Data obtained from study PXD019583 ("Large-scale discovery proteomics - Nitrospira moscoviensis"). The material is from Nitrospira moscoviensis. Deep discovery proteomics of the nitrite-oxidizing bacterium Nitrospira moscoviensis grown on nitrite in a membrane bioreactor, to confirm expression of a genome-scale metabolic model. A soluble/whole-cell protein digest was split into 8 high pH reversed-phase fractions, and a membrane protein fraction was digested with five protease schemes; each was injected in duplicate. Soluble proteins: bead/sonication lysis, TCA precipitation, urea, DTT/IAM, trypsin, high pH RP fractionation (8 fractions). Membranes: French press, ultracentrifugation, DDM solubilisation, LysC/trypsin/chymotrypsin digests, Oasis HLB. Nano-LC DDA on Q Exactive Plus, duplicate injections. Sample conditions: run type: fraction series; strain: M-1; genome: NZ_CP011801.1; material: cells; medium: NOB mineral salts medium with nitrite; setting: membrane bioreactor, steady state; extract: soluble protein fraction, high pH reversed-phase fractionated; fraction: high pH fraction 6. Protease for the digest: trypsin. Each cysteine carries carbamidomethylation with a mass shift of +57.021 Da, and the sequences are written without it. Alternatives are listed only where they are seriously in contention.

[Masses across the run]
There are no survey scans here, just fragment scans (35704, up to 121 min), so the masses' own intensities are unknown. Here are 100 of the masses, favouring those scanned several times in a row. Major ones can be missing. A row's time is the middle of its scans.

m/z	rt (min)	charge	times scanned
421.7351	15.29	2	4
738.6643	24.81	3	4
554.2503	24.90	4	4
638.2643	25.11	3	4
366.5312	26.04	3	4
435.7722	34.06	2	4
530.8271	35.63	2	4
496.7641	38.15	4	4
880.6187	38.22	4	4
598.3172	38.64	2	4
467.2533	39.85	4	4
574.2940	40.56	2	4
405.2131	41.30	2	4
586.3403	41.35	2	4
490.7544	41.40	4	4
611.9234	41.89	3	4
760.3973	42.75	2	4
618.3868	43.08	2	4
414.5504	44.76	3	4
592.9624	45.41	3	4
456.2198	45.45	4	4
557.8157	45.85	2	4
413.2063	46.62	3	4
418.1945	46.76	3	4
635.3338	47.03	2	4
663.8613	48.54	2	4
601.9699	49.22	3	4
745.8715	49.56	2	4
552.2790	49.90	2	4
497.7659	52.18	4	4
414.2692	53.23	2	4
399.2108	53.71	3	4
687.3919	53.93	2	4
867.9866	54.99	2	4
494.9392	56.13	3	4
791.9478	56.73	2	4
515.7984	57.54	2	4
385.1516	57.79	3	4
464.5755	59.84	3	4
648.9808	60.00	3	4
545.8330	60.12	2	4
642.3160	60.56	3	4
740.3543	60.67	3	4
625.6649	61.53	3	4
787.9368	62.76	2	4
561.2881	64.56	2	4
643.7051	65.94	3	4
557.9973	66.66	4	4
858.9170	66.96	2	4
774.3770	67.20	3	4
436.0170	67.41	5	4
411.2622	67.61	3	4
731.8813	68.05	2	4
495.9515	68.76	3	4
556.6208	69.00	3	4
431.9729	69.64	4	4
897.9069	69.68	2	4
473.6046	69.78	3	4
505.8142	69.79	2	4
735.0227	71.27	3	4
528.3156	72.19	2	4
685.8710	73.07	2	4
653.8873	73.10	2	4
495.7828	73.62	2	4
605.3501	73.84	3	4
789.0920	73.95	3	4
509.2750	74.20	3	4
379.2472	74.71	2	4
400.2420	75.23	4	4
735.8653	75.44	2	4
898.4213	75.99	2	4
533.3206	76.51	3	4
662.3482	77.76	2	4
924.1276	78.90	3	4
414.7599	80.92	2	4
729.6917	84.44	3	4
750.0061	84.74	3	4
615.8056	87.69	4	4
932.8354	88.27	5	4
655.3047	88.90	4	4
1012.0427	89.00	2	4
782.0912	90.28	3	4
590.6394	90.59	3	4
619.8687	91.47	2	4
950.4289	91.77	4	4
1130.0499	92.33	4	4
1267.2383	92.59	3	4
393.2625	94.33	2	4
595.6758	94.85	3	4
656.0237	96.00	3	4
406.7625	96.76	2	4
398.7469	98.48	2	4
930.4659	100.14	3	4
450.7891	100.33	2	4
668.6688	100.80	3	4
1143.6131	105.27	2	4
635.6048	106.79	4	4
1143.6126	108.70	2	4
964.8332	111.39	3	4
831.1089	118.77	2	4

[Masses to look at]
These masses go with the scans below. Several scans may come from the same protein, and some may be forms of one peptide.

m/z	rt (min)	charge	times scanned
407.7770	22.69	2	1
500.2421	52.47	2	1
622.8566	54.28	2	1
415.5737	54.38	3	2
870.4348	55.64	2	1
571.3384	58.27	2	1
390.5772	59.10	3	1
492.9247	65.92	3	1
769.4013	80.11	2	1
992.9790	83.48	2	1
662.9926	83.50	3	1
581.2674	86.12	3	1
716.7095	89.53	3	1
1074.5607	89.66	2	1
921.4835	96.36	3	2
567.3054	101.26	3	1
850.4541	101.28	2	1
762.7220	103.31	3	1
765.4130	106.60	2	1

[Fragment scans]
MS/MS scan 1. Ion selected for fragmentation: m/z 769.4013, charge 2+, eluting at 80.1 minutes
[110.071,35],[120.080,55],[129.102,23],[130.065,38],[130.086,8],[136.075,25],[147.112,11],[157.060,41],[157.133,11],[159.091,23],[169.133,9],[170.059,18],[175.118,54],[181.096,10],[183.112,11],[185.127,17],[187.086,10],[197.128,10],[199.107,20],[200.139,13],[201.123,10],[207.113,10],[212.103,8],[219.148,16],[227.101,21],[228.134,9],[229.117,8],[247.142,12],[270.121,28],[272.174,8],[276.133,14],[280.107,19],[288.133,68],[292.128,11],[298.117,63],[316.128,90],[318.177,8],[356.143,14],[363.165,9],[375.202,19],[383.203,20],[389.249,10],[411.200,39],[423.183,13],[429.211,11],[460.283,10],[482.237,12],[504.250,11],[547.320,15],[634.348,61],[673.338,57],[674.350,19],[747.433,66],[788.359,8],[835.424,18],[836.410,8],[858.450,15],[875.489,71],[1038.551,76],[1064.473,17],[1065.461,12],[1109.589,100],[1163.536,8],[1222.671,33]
Explained peaks:
175.12  y1
389.25  y3
460.28  y4
547.32  y5
634.35  y6
747.43  y7
875.49  y8
1038.55  y9
1109.59  y10
1222.67  y11
316.13  b2
429.21  b3
298.12  b2-18
411.20  b3-18
482.24  b4-18
288.13  a2
157.13  int(IA-28)
183.11  int(LS-18)
185.13  int(IA)
201.12  int(LS)
292.13  int(YQ)
363.17  int(AYQ)
136.08  immonium Y
159.09  immonium W
Putative peptide: EWIAYQLSSATLR
Certainty: 0.99

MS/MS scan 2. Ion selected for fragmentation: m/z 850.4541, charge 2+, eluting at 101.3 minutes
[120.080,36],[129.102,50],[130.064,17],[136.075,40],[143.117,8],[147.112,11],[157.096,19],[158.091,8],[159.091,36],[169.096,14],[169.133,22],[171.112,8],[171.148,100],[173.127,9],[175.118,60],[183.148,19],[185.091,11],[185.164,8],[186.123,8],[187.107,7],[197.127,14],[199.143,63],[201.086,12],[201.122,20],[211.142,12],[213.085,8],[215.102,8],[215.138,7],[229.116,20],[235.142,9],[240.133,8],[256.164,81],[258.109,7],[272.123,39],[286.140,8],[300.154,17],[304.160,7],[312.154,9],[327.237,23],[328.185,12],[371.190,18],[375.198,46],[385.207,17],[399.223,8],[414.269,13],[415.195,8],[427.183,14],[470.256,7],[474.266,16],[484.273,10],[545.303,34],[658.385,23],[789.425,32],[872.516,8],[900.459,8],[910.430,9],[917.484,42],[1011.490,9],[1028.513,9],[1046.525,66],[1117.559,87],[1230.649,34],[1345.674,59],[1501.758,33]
Explained peaks:
175.12  y1
304.16  y2
375.20  y3
474.27  y4
545.30  y5
658.39  y6
789.43  y7
917.48  y8
1046.53  y9
1117.56  y10
1230.65  y11
1345.67  y12
1501.76  y14
199.14  b2
256.16  b3
470.26  b5
158.09  y1-17
900.46  y8-17
1028.51  y9-18
171.15  a2
129.10  int(VG-28)
143.12  int(AV-28)
157.10  int(VG)
171.11  int(AV)
187.11  int(VD-28)
201.09  int(AE)
201.12  int(DL-28)
215.10  int(VD)
229.12  int(DL)
258.11  int(EQ)
272.12  int(GVD)
300.15  int(DLA)
328.19  int(VDL)
371.19  int(VGVD)
385.21  int(GVDL)
399.22  int(VDLA)
Putative peptide: VVGVDLAEQMLAVAER
Certainty: 0.99

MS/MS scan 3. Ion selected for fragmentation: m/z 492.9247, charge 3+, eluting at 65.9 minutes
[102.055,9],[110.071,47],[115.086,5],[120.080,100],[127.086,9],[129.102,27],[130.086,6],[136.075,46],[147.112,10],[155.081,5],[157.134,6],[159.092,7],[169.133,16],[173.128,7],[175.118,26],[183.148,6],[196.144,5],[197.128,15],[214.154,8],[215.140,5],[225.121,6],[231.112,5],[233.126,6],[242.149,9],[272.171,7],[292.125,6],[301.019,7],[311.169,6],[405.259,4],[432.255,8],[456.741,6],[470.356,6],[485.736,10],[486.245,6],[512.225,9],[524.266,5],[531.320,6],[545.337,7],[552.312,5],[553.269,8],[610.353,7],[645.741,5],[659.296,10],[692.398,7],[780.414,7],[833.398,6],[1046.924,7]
Explained peaks: none
Putative peptide: no peptide assigned

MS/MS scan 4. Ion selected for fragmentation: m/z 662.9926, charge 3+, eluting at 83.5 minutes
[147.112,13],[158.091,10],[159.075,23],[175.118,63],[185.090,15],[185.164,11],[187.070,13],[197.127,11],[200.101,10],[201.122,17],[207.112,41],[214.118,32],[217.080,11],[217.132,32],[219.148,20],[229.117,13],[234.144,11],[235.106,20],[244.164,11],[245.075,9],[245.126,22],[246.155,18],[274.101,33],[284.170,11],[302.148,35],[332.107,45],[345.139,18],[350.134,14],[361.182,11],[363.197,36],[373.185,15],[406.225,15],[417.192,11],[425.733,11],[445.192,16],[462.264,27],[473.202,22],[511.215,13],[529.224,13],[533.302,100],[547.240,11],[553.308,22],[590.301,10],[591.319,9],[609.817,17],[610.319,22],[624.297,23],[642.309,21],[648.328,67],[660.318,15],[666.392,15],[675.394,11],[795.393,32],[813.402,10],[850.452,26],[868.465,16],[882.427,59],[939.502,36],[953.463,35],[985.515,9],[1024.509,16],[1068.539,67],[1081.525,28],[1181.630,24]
Explained peaks:
175.12  y1
363.20  y3
462.26  y4
533.30  y5
648.33  y6
795.39  y7
882.43  y8
953.46  y9
1024.51  y10
1081.53  y11
159.08  b2
274.10  b3
345.14  b4
547.24  b6
660.32  b7
158.09  y1-17
245.13  y2-17
529.22  b6-18
642.31  b7-18
187.07  int(DA)
200.10  int(GAA)
201.12  int(VT)
207.11  int(SF-28)
235.11  int(SF)
302.15  int(PFG)
350.13  int(SFD)
373.19  int(PFGA)
Putative peptide: TGDATTLPFGAASFDAVTSR as its M+2 isotope
Certainty: 0.99

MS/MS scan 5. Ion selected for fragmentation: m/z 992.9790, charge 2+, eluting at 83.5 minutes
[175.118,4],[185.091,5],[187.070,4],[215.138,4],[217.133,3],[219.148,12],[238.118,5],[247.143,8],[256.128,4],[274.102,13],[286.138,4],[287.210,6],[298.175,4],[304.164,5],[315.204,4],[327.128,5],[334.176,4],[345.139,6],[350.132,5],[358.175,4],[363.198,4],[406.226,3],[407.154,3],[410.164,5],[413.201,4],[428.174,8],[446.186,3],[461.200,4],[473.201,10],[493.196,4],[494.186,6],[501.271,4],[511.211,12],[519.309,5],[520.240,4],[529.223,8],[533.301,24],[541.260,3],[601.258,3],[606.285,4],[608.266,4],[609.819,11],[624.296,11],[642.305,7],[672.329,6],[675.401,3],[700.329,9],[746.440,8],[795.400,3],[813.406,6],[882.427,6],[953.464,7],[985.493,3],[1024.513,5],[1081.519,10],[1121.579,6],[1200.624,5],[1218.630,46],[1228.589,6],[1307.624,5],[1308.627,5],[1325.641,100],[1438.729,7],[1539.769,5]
Explained peaks:
175.12  y1
363.20  y3
533.30  y5
795.40  y7
882.43  y8
953.46  y9
1081.52  y11
541.26  y11^2+
1228.59  y12
1325.64  y13
1438.73  y14
1539.77  y15
274.10  b3
345.14  b4
446.19  b5
606.29  y12-17^2+
1307.62  y13-18
327.13  b4-18
428.17  b5-18
529.22  b6-18
642.31  b7-18
187.07  int(DA)
215.14  int(TL)
286.14  int(DAV)
350.13  int(SFD)
1308.63  y13-18 13C
Putative peptide: TGDATTLPFGAASFDAVTSR
Certainty: 0.99
Likely co-fragmented peptide: FVGEYGLPPYDAGVLTASK (2+, m/z 992.50): b2 247.14, b3 304.16, y4 406.23, y5 519.31, y7 675.40, y8 746.44, y11 1121.58, y12 1218.63

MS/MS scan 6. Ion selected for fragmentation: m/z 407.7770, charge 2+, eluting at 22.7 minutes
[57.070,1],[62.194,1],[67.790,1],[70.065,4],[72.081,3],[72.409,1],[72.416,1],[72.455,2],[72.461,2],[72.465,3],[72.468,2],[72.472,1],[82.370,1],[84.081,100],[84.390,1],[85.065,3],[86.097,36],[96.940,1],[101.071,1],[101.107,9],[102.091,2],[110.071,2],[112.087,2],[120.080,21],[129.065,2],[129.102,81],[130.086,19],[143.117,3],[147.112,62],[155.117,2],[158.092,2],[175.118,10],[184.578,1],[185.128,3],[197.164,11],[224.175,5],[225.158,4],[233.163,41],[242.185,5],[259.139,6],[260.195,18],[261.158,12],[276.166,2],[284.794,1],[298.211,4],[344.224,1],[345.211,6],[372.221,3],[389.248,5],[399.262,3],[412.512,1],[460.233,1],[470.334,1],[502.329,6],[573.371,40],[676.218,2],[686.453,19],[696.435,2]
Explained peaks:
175.12  y1
276.17  y2
389.25  y3
502.33  y4
573.37  y5
686.45  y6
242.19  b2
158.09  y1-17
259.14  y2-17
372.22  y3-17
224.18  b2-18
225.16  b2-17
101.11  a1
399.26  precursor-17^2+
298.21  int(LAL)
84.08  immonium K-17
86.10  immonium L/I
112.09  immonium R-17
Putative peptide: KLALLTR
Certainty: 0.99

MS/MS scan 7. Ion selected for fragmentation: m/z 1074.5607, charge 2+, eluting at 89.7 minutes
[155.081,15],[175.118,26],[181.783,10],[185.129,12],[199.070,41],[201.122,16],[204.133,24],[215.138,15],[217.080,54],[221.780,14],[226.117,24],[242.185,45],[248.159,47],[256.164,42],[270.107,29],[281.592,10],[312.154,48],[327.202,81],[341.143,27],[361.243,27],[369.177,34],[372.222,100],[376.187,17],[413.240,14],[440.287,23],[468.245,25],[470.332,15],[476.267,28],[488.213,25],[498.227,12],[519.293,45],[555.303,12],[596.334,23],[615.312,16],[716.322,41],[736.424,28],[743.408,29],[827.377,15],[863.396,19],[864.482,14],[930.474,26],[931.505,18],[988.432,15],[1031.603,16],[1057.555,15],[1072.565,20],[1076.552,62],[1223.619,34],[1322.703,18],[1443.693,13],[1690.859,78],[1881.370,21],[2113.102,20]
Explained peaks:
248.16  y2
361.24  y3
476.27  y4
736.42  y6
864.48  y7
1076.55  y9
1223.62  y10
1322.70  y11
1690.86  y15
217.08  b2
555.30  b5
1072.57  b10
199.07  b2-18
312.15  b3-18
270.11  int(PGD)
341.14  int(PDQ)
369.18  int(PGDV)
376.19  int(FID)
468.25  int(PGDVV)
488.21  int(FPDQ)
615.31  int(PGDVVF)
716.32  int(PDQFID)
Putative peptide: ESIKPGDVVFPDQFIDLTK
Certainty: 0.99

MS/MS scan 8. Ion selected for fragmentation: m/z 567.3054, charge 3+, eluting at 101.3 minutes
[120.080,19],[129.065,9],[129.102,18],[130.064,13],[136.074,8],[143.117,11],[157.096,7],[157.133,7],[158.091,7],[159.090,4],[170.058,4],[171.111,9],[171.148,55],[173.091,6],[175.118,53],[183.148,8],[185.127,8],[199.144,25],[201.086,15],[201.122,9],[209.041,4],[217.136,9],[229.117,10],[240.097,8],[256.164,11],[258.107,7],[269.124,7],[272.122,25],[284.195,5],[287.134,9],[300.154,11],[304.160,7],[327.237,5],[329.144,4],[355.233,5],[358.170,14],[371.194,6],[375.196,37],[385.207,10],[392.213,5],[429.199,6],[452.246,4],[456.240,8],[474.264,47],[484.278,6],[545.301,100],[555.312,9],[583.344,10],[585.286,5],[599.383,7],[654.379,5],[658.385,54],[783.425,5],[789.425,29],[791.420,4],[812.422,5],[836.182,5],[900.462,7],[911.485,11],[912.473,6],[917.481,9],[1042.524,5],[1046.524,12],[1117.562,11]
The same neutral mass as scan 2, at another charge and at about the same time. Shared peaks include that scan's y3, y4, y5, y6, y7, y8, y9 and y10.
Explained peaks:
175.12  y1
304.16  y2
375.20  y3
474.26  y4
545.30  y5
658.39  y6
789.43  y7
917.48  y8
1046.52  y9
1117.56  y10
199.14  b2
256.16  b3
355.23  b4
583.34  b6
654.38  b7
783.43  b8
911.49  b9
1042.52  b10
158.09  y1-17
287.13  y2-17
358.17  y3-17
900.46  y8-17
452.25  b5-18
171.15  a2
327.24  a4
129.10  int(VG-28)
143.12  int(AV-28)
157.10  int(VG)
157.13  int(LA-28)
171.11  int(AV)
173.09  int(AE-28)
185.13  int(LA)
201.09  int(AE)
201.12  int(DL-28)
229.12  int(DL)
240.10  int(EQ-18)
258.11  int(EQ)
272.12  int(GVD)
284.20  int(LAV)
300.15  int(DLA)
329.14  int(AEQ)
371.19  int(VGVD)
385.21  int(GVDL)
429.20  int(DLAE)
Putative peptide: VVGVDLAEQMLAVAER
Certainty: 0.99

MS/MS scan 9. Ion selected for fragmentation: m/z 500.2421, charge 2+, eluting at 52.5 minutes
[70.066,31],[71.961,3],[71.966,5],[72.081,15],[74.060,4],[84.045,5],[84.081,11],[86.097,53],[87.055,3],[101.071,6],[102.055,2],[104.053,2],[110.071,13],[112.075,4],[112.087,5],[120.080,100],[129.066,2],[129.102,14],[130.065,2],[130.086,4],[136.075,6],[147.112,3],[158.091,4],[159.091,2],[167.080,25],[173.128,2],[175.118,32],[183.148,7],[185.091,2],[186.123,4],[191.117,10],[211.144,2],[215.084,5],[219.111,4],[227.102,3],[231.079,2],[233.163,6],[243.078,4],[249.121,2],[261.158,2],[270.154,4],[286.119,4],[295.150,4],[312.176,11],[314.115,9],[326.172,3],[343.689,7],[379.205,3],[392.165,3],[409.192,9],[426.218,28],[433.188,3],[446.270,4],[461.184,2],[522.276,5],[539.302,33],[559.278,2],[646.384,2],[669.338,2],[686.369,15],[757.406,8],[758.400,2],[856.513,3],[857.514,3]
Explained peaks:
175.12  y1
312.18  y2
426.22  y3
539.30  y4
270.15  y4^2+
686.37  y5
343.69  y5^2+
757.41  y6
379.21  y6^2+
243.08  b2
314.12  b3
461.18  b4
158.09  y1-17
295.15  y2-17
409.19  y3-17
522.28  y4-17
669.34  y5-17
84.05  a1
215.08  a2
286.12  a3
433.19  a4
191.12  int(AF-28)
219.11  int(AF)
233.16  int(FL-28)
261.16  int(FL)
86.10  immonium L/I
87.06  immonium N
101.07  immonium Q
104.05  immonium M
110.07  immonium H
112.09  immonium R-17
120.08  immonium F
Putative peptide: [Gln->pyro-Glu]-QMAFLNHR
Certainty: 0.99

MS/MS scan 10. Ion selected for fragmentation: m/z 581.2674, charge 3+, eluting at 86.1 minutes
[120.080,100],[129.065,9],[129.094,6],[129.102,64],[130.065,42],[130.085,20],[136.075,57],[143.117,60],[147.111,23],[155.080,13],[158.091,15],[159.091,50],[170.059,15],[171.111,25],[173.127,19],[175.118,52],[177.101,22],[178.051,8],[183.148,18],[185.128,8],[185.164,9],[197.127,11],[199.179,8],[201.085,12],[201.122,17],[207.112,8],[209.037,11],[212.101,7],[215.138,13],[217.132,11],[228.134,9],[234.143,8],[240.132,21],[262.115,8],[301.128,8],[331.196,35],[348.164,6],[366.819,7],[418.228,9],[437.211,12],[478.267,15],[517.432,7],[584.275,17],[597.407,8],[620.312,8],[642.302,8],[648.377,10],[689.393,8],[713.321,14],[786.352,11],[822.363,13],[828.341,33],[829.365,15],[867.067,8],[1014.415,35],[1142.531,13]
Explained peaks:
175.12  y1
437.21  y3
584.28  y4
713.32  y5
828.34  y6
1014.42  y7
1142.53  y8
786.35  y12^2+
171.11  b2
228.13  b3
158.09  y1-17
348.16  y5-18^2+
143.12  a2
129.07  int(AG)
301.13  int(GGW)
120.08  immonium F
159.09  immonium W
Putative peptide: VAGGWEKWDEFFDR
Certainty: 0.99

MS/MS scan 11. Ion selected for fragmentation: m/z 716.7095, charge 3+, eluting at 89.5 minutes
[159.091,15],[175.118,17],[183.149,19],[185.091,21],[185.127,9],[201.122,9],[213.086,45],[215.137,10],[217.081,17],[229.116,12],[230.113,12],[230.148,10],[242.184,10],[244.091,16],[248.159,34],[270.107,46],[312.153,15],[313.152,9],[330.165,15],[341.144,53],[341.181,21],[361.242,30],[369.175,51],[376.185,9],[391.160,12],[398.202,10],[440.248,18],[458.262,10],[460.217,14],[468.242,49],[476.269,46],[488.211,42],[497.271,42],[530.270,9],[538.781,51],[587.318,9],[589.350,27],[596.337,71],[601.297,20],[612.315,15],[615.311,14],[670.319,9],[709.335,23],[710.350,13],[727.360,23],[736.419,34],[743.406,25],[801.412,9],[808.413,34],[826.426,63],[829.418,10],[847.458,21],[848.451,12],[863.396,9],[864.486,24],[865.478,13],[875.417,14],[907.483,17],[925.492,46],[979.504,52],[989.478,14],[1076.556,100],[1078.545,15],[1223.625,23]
The same neutral mass as scan 7, in a different charge state and at about the same time. The peaks in common include that scan's b2, y2, y3, y4, y6, y9 and y10.
Explained peaks:
248.16  y2
361.24  y3
476.27  y4
589.35  y5
736.42  y6
979.50  y8
1076.56  y9
538.78  y9^2+
1223.63  y10
612.32  y10^2+
217.08  b2
330.17  b3
458.26  b4
727.36  b7
826.43  b8
925.49  b9
230.15  y2-18
847.46  y7-17
530.27  y9-17^2+
312.15  b3-18
440.25  b4-18
808.41  b8-18
907.48  b9-18
185.09  int(PD-28)
201.12  int(SI)
213.09  int(PD)
215.14  int(LT)
229.12  int(ID)
242.18  int(IK)
244.09  int(DQ)
270.11  int(PGD)
341.14  int(PDQ)
369.18  int(PGDV)
376.19  int(FID)
391.16  int(DQF)
398.20  int(KPGD)
468.24  int(PGDVV)
488.21  int(FPDQ)
601.30  int(PDQFI)
615.31  int(PGDVVF)
Putative peptide: ESIKPGDVVFPDQFIDLTK
Certainty: 0.99

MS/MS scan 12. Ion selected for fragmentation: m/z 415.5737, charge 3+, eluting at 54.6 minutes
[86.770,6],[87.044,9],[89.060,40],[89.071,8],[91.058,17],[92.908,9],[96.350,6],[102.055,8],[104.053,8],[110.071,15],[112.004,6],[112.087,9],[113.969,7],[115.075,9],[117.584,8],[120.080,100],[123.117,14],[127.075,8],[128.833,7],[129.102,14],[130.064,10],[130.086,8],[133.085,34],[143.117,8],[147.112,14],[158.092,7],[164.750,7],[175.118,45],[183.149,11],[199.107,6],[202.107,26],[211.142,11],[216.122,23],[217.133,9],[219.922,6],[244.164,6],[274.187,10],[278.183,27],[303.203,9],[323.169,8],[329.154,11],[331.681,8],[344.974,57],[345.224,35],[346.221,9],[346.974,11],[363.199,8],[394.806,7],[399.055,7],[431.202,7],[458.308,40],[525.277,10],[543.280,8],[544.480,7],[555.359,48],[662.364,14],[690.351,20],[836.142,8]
Explained peaks:
175.12  y1
274.19  y2
345.22  y3
458.31  y4
555.36  y5
278.18  y5^2+
329.15  b3
543.28  b5
690.35  b6
158.09  y1-17
525.28  b5-18
662.36  a6
112.09  immonium R-17
120.08  immonium F
Putative peptide: GDRLTFPLAVR
Certainty: 0.99

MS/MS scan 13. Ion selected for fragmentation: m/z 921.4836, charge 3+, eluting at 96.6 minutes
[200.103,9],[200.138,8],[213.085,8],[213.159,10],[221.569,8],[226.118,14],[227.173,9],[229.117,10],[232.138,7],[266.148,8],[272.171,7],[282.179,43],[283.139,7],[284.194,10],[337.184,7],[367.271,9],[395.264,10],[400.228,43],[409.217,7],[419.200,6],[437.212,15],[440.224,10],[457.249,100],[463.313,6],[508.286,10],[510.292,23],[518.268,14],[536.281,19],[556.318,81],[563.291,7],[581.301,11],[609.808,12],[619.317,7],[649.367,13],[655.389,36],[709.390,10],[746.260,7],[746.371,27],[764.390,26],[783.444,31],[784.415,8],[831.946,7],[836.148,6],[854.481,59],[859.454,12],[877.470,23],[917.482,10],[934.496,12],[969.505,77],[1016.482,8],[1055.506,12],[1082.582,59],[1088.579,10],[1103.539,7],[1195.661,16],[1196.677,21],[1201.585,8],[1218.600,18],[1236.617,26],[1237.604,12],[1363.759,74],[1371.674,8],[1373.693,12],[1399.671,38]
Explained peaks:
232.14  y2
400.23  y4
457.25  y5
556.32  y6
655.39  y7
783.44  y8
854.48  y9
969.51  y10
1082.58  y11
1363.76  y14
437.21  b4
536.28  b5
649.37  b6
764.39  b7
877.47  b8
934.50  b9
1236.62  b13
1399.67  b14
440.22  y5-17
419.20  b4-18
518.27  b5-18
581.30  b12-18^2+
1218.60  b13-18
609.81  b13-18^2+
409.22  a4
508.29  a5
200.10  int(AQ)
213.16  int(VL)
226.12  int(GPA)
227.17  int(LL)
229.12  int(LD)
282.18  int(PAL)
283.14  int(GPAG)
395.26  int(PALL)
510.29  int(PALLD)
Putative peptide: EGLHVLDLGSGTGYPALLDAQVVGPAGR
Certainty: 0.99

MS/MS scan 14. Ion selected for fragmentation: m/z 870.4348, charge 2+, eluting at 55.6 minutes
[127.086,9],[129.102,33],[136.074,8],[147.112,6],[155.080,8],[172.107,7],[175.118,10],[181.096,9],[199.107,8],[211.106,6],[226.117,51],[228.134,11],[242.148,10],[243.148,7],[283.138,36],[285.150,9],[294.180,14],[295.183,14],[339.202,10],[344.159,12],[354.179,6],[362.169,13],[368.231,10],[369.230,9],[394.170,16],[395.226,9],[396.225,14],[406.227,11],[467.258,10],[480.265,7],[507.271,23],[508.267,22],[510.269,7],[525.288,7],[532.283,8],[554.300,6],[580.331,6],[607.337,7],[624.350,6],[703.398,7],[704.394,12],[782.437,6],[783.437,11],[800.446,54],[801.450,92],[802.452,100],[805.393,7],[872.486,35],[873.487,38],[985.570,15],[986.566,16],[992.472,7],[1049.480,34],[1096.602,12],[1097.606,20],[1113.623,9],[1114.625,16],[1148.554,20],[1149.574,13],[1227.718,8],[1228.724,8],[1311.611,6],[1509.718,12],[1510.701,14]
Explained peaks:
175.12  y1
992.47  y9
1049.48  y10
1148.55  y11
1311.61  y12
1509.72  y14
136.07  immonium Y
Putative peptide: TKPTYVGGMLEMANAR as its M+1 isotope
Certainty: 0.85
Close rivals: another sequence or form (0.15)

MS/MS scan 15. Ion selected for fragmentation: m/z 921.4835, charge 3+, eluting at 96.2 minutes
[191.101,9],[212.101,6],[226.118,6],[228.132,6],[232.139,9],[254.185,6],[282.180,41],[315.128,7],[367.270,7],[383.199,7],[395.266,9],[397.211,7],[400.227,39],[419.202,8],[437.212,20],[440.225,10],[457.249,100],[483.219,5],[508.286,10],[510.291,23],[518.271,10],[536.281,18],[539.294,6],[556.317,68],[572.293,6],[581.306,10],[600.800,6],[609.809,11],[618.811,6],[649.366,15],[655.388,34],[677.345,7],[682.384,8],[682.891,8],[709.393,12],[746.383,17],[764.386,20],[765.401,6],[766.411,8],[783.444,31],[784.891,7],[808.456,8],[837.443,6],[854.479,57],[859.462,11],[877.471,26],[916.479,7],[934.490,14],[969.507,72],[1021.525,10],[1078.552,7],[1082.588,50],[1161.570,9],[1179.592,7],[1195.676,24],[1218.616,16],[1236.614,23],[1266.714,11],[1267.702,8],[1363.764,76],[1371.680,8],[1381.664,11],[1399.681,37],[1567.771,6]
The same precursor as scan 13 and at about the same time. Recurring here: that scan's y5, y6, y7, y8, y9, y10, y11 and y14.
Explained peaks:
232.14  y2
400.23  y4
457.25  y5
556.32  y6
655.39  y7
783.44  y8
854.48  y9
969.51  y10
1082.59  y11
1195.68  y12
1266.71  y13
1363.76  y14
682.38  y14^2+
437.21  b4
536.28  b5
649.37  b6
764.39  b7
877.47  b8
934.49  b9
1021.53  b10
1078.55  b11
1179.59  b12
1236.61  b13
618.81  b13^2+
1399.68  b14
1567.77  b16
383.20  y4-17
440.23  y5-17
539.29  y6-17
766.41  y8-17
837.44  y9-17
419.20  b4-18
518.27  b5-18
746.38  b7-18
859.46  b8-18
916.48  b9-18
1161.57  b12-18
1218.62  b13-18
609.81  b13-18^2+
1381.66  b14-18
508.29  a5
1371.68  a14
226.12  int(GPA)
228.13  int(QV)
282.18  int(PAL)
315.13  int(DAQ)
395.27  int(PALL)
510.29  int(PALLD)
682.89  y14^2+ 13C
Putative peptide: EGLHVLDLGSGTGYPALLDAQVVGPAGR
Certainty: 0.99

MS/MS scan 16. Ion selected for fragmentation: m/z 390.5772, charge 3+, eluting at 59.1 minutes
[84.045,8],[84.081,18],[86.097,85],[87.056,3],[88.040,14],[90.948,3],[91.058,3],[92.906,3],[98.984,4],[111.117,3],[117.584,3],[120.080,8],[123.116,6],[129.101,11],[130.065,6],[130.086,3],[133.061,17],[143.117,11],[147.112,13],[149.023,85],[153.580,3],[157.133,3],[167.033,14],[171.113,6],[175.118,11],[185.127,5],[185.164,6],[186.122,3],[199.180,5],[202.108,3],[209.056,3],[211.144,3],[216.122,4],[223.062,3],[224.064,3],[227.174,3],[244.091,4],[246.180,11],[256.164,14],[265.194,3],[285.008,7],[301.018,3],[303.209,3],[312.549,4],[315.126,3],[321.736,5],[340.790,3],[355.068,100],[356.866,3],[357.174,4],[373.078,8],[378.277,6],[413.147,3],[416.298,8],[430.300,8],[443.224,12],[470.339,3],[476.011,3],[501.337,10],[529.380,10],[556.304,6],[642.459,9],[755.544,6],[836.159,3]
Explained peaks:
147.11  y1
246.18  y2
430.30  y4
501.34  y5
443.22  b4
556.30  b5
129.10  y1-18
130.09  y1-17
256.16  int(LAA)
315.13  int(AQD)
357.17  int(QDL)
84.05  immonium Q-17
84.08  immonium K-17
86.10  immonium L/I
88.04  immonium D
Putative peptide: KAQDLLAALVK
Certainty: 0.99

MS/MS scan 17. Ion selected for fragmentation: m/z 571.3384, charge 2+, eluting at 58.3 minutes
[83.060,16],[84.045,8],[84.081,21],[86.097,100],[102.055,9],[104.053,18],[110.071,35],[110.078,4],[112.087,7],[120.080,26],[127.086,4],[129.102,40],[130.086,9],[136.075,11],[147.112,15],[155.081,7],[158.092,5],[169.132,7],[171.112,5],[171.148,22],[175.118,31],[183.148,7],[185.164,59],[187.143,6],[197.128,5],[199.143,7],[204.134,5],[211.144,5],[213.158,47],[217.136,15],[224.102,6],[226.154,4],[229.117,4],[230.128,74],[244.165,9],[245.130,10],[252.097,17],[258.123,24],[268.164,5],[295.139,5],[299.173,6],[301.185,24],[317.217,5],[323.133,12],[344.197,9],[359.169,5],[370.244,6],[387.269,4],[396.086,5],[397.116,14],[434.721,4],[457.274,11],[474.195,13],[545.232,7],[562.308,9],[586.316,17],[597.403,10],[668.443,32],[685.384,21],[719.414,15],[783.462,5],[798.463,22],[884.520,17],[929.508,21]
Explained peaks:
147.11  y1
244.17  y2
301.19  y3
457.27  y5
586.32  y6
798.46  y8
929.51  y9
213.16  b2
344.20  b3
685.38  b6
129.10  y1-18
130.09  y1-17
226.15  y2-18
185.16  a2
84.05  immonium E-18
84.08  immonium K-17
86.10  immonium L/I
102.06  immonium E
104.05  immonium M
Putative peptide: VLMLVEGVGPK
Certainty: 0.90

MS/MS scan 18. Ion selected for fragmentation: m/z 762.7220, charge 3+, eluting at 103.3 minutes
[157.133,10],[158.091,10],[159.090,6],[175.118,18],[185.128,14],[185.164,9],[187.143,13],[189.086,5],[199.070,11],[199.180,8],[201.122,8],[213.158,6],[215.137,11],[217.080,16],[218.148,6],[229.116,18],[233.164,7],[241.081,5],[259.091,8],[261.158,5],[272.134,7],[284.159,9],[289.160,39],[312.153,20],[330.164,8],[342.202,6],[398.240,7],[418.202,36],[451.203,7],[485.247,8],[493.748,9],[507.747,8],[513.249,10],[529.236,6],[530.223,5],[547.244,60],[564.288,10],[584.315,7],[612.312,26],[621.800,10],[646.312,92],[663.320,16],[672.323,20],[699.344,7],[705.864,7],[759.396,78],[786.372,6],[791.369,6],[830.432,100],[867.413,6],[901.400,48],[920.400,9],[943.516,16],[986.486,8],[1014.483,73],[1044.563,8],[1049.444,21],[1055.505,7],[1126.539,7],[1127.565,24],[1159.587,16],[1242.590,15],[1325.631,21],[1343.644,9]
Explained peaks:
175.12  y1
289.16  y3
418.20  y4
547.24  y5
646.31  y6
759.40  y7
830.43  y8
943.52  y9
1044.56  y10
1159.59  y11
261.16  b2
612.31  b5
699.34  b6
786.37  b7
901.40  b8
451.20  b8^2+
1014.48  b9
507.75  b9^2+
1127.57  b10
564.29  b10^2+
1242.59  b11
621.80  b11^2+
1343.64  b12
672.32  b12^2+
158.09  y1-17
272.13  y3-17
529.24  y5-18
530.22  y5-17
1325.63  b12-18
663.32  b12-18^2+
233.16  a2
584.32  a5
986.49  a9
157.13  int(LA-28)
185.13  int(LA)
185.16  int(LV-28)
187.14  int(TL-28)
189.09  int(DT-28)
199.07  int(DT-18)
201.12  int(LD-28)
213.16  int(LV)
215.14  int(TL)
217.08  int(DT)
229.12  int(LD)
241.08  int(EE-18)
259.09  int(EE)
312.15  int(LDT-18)
330.16  int(LDT)
342.20  int(DLL)
Putative peptide: FLDHVSSDLLDTLALVEEGGR
Certainty: 0.99

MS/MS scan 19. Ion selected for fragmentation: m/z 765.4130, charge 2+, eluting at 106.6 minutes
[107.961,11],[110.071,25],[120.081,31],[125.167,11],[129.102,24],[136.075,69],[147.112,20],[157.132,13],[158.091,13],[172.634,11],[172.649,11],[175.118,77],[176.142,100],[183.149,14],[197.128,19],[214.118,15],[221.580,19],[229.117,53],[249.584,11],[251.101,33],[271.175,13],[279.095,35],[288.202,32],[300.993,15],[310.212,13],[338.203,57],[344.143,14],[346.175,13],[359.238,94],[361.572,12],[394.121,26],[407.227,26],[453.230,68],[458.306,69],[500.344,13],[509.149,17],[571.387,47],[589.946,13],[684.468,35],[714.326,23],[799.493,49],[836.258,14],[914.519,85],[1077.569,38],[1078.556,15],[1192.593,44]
Explained peaks:
175.12  y1
288.20  y2
359.24  y3
458.31  y4
571.39  y5
684.47  y6
799.49  y7
914.52  y8
1077.57  y9
1192.59  y10
338.20  b3
453.23  b4
158.09  y1-17
271.18  y2-17
197.13  a2
310.21  a3
229.12  int(LD)
251.10  int(DY-28)
279.10  int(DY)
344.14  int(DDL)
394.12  int(DYD)
509.15  int(DYDD)
136.08  immonium Y
Putative peptide: [Gln->pyro-Glu]-QLLDYDDLLVALR
Certainty: 0.99

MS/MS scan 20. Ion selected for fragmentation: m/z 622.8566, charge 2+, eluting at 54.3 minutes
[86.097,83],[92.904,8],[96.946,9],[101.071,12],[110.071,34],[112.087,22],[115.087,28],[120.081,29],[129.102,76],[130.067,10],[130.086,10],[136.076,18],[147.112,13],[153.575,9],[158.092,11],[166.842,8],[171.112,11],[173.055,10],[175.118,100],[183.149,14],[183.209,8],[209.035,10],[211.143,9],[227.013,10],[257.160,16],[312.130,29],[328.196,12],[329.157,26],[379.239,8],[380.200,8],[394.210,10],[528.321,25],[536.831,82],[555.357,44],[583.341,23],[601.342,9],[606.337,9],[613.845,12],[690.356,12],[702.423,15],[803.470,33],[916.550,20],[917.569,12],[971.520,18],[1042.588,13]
Same neutral mass as scan 12, at another charge and at about the same time. Shared peaks include scan 12's b3, b6, y1 and y5.
Explained peaks:
175.12  y1
555.36  y5
702.42  y6
803.47  y7
916.55  y8
536.83  y9^2+
173.06  b2
329.16  b3
690.36  b6
394.21  b7^2+
971.52  b9
158.09  y1-17
257.16  y2-17
328.20  y3-17
528.32  y9-17^2+
312.13  b3-17
613.85  precursor-18^2+
171.11  int(AV)
183.15  int(PL-28)
211.14  int(PL)
86.10  immonium L/I
112.09  immonium R-17
120.08  immonium F
Putative peptide: GDRLTFPLAVR
Certainty: 0.99

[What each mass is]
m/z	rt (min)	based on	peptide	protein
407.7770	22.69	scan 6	KLALLTR	mtnP
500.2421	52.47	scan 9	[Gln->pyro-Glu]-QMAFLNHR	Putative Ubiquinone/menaquinone biosynthesis methyltransferase UbiE (A0A0K2GHU6)
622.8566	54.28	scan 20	GDRLTFPLAVR	Putative Ubiquinone/menaquinone biosynthesis methyltransferase UbiE (A0A0K2GHU6)
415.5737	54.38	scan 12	GDRLTFPLAVR	Putative Ubiquinone/menaquinone biosynthesis methyltransferase UbiE (A0A0K2GHU6)
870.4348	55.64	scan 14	TKPTYVGGMLEMANAR as its M+1 isotope	tcmO
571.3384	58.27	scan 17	VLMLVEGVGPK	DNA 3'-5' helicase (A0A0K2G9J8)
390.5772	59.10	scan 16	KAQDLLAALVK	DNA 3'-5' helicase (A0A0K2G9J8)
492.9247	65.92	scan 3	not assigned	-
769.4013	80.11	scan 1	EWIAYQLSSATLR	Putative RsbT co-antagonist protein rsbRA (A0A0K2GE18)
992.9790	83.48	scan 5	TGDATTLPFGAASFDAVTSR	Putative Ubiquinone/menaquinone biosynthesis methyltransferase UbiE (A0A0K2GHU6)
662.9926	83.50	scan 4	TGDATTLPFGAASFDAVTSR as its M+2 isotope	Putative Ubiquinone/menaquinone biosynthesis methyltransferase UbiE (A0A0K2GHU6)
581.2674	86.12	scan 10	VAGGWEKWDEFFDR	Putative Ubiquinone/menaquinone biosynthesis methyltransferase UbiE (A0A0K2GHU6)
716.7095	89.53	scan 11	ESIKPGDVVFPDQFIDLTK	mtnP
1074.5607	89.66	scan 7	ESIKPGDVVFPDQFIDLTK	mtnP
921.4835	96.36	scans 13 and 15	EGLHVLDLGSGTGYPALLDAQVVGPAGR	Putative Ubiquinone/menaquinone biosynthesis methyltransferase UbiE (A0A0K2GHU6)
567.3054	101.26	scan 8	VVGVDLAEQMLAVAER	Putative Ubiquinone/menaquinone biosynthesis methyltransferase UbiE (A0A0K2GHU6)
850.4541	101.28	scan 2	VVGVDLAEQMLAVAER	Putative Ubiquinone/menaquinone biosynthesis methyltransferase UbiE (A0A0K2GHU6)
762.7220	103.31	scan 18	FLDHVSSDLLDTLALVEEGGR	DNA 3'-5' helicase (A0A0K2G9J8)
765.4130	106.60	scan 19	[Gln->pyro-Glu]-QLLDYDDLLVALR	DNA 3'-5' helicase (A0A0K2G9J8)

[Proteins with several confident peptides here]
- Scans 2, 4, 5, 8, 9, 10, 12, 13, 15 and 20: 6 peptides of Putative Ubiquinone/menaquinone biosynthesis methyltransferase UbiE (NITMOv2_4119, A0A0K2GHU6). These scans cover residues 21-42, 51-94, 108-127 and 268-278 of its 286 residues.
- Scans 6, 7 and 11: 2 peptides of S-methyl-5'-thioadenosine phosphorylase (mtnP, A0A0K2GHH8). These scans cover residues 100-118 and 283-289 of its 299 residues.
- Scans 16, 17, 18 and 19: 4 peptides of DNA 3'-5' helicase (NITMOv2_1186, A0A0K2G9J8). These scans cover residues 211-223, 436-457 and 644-664 of its 672 residues.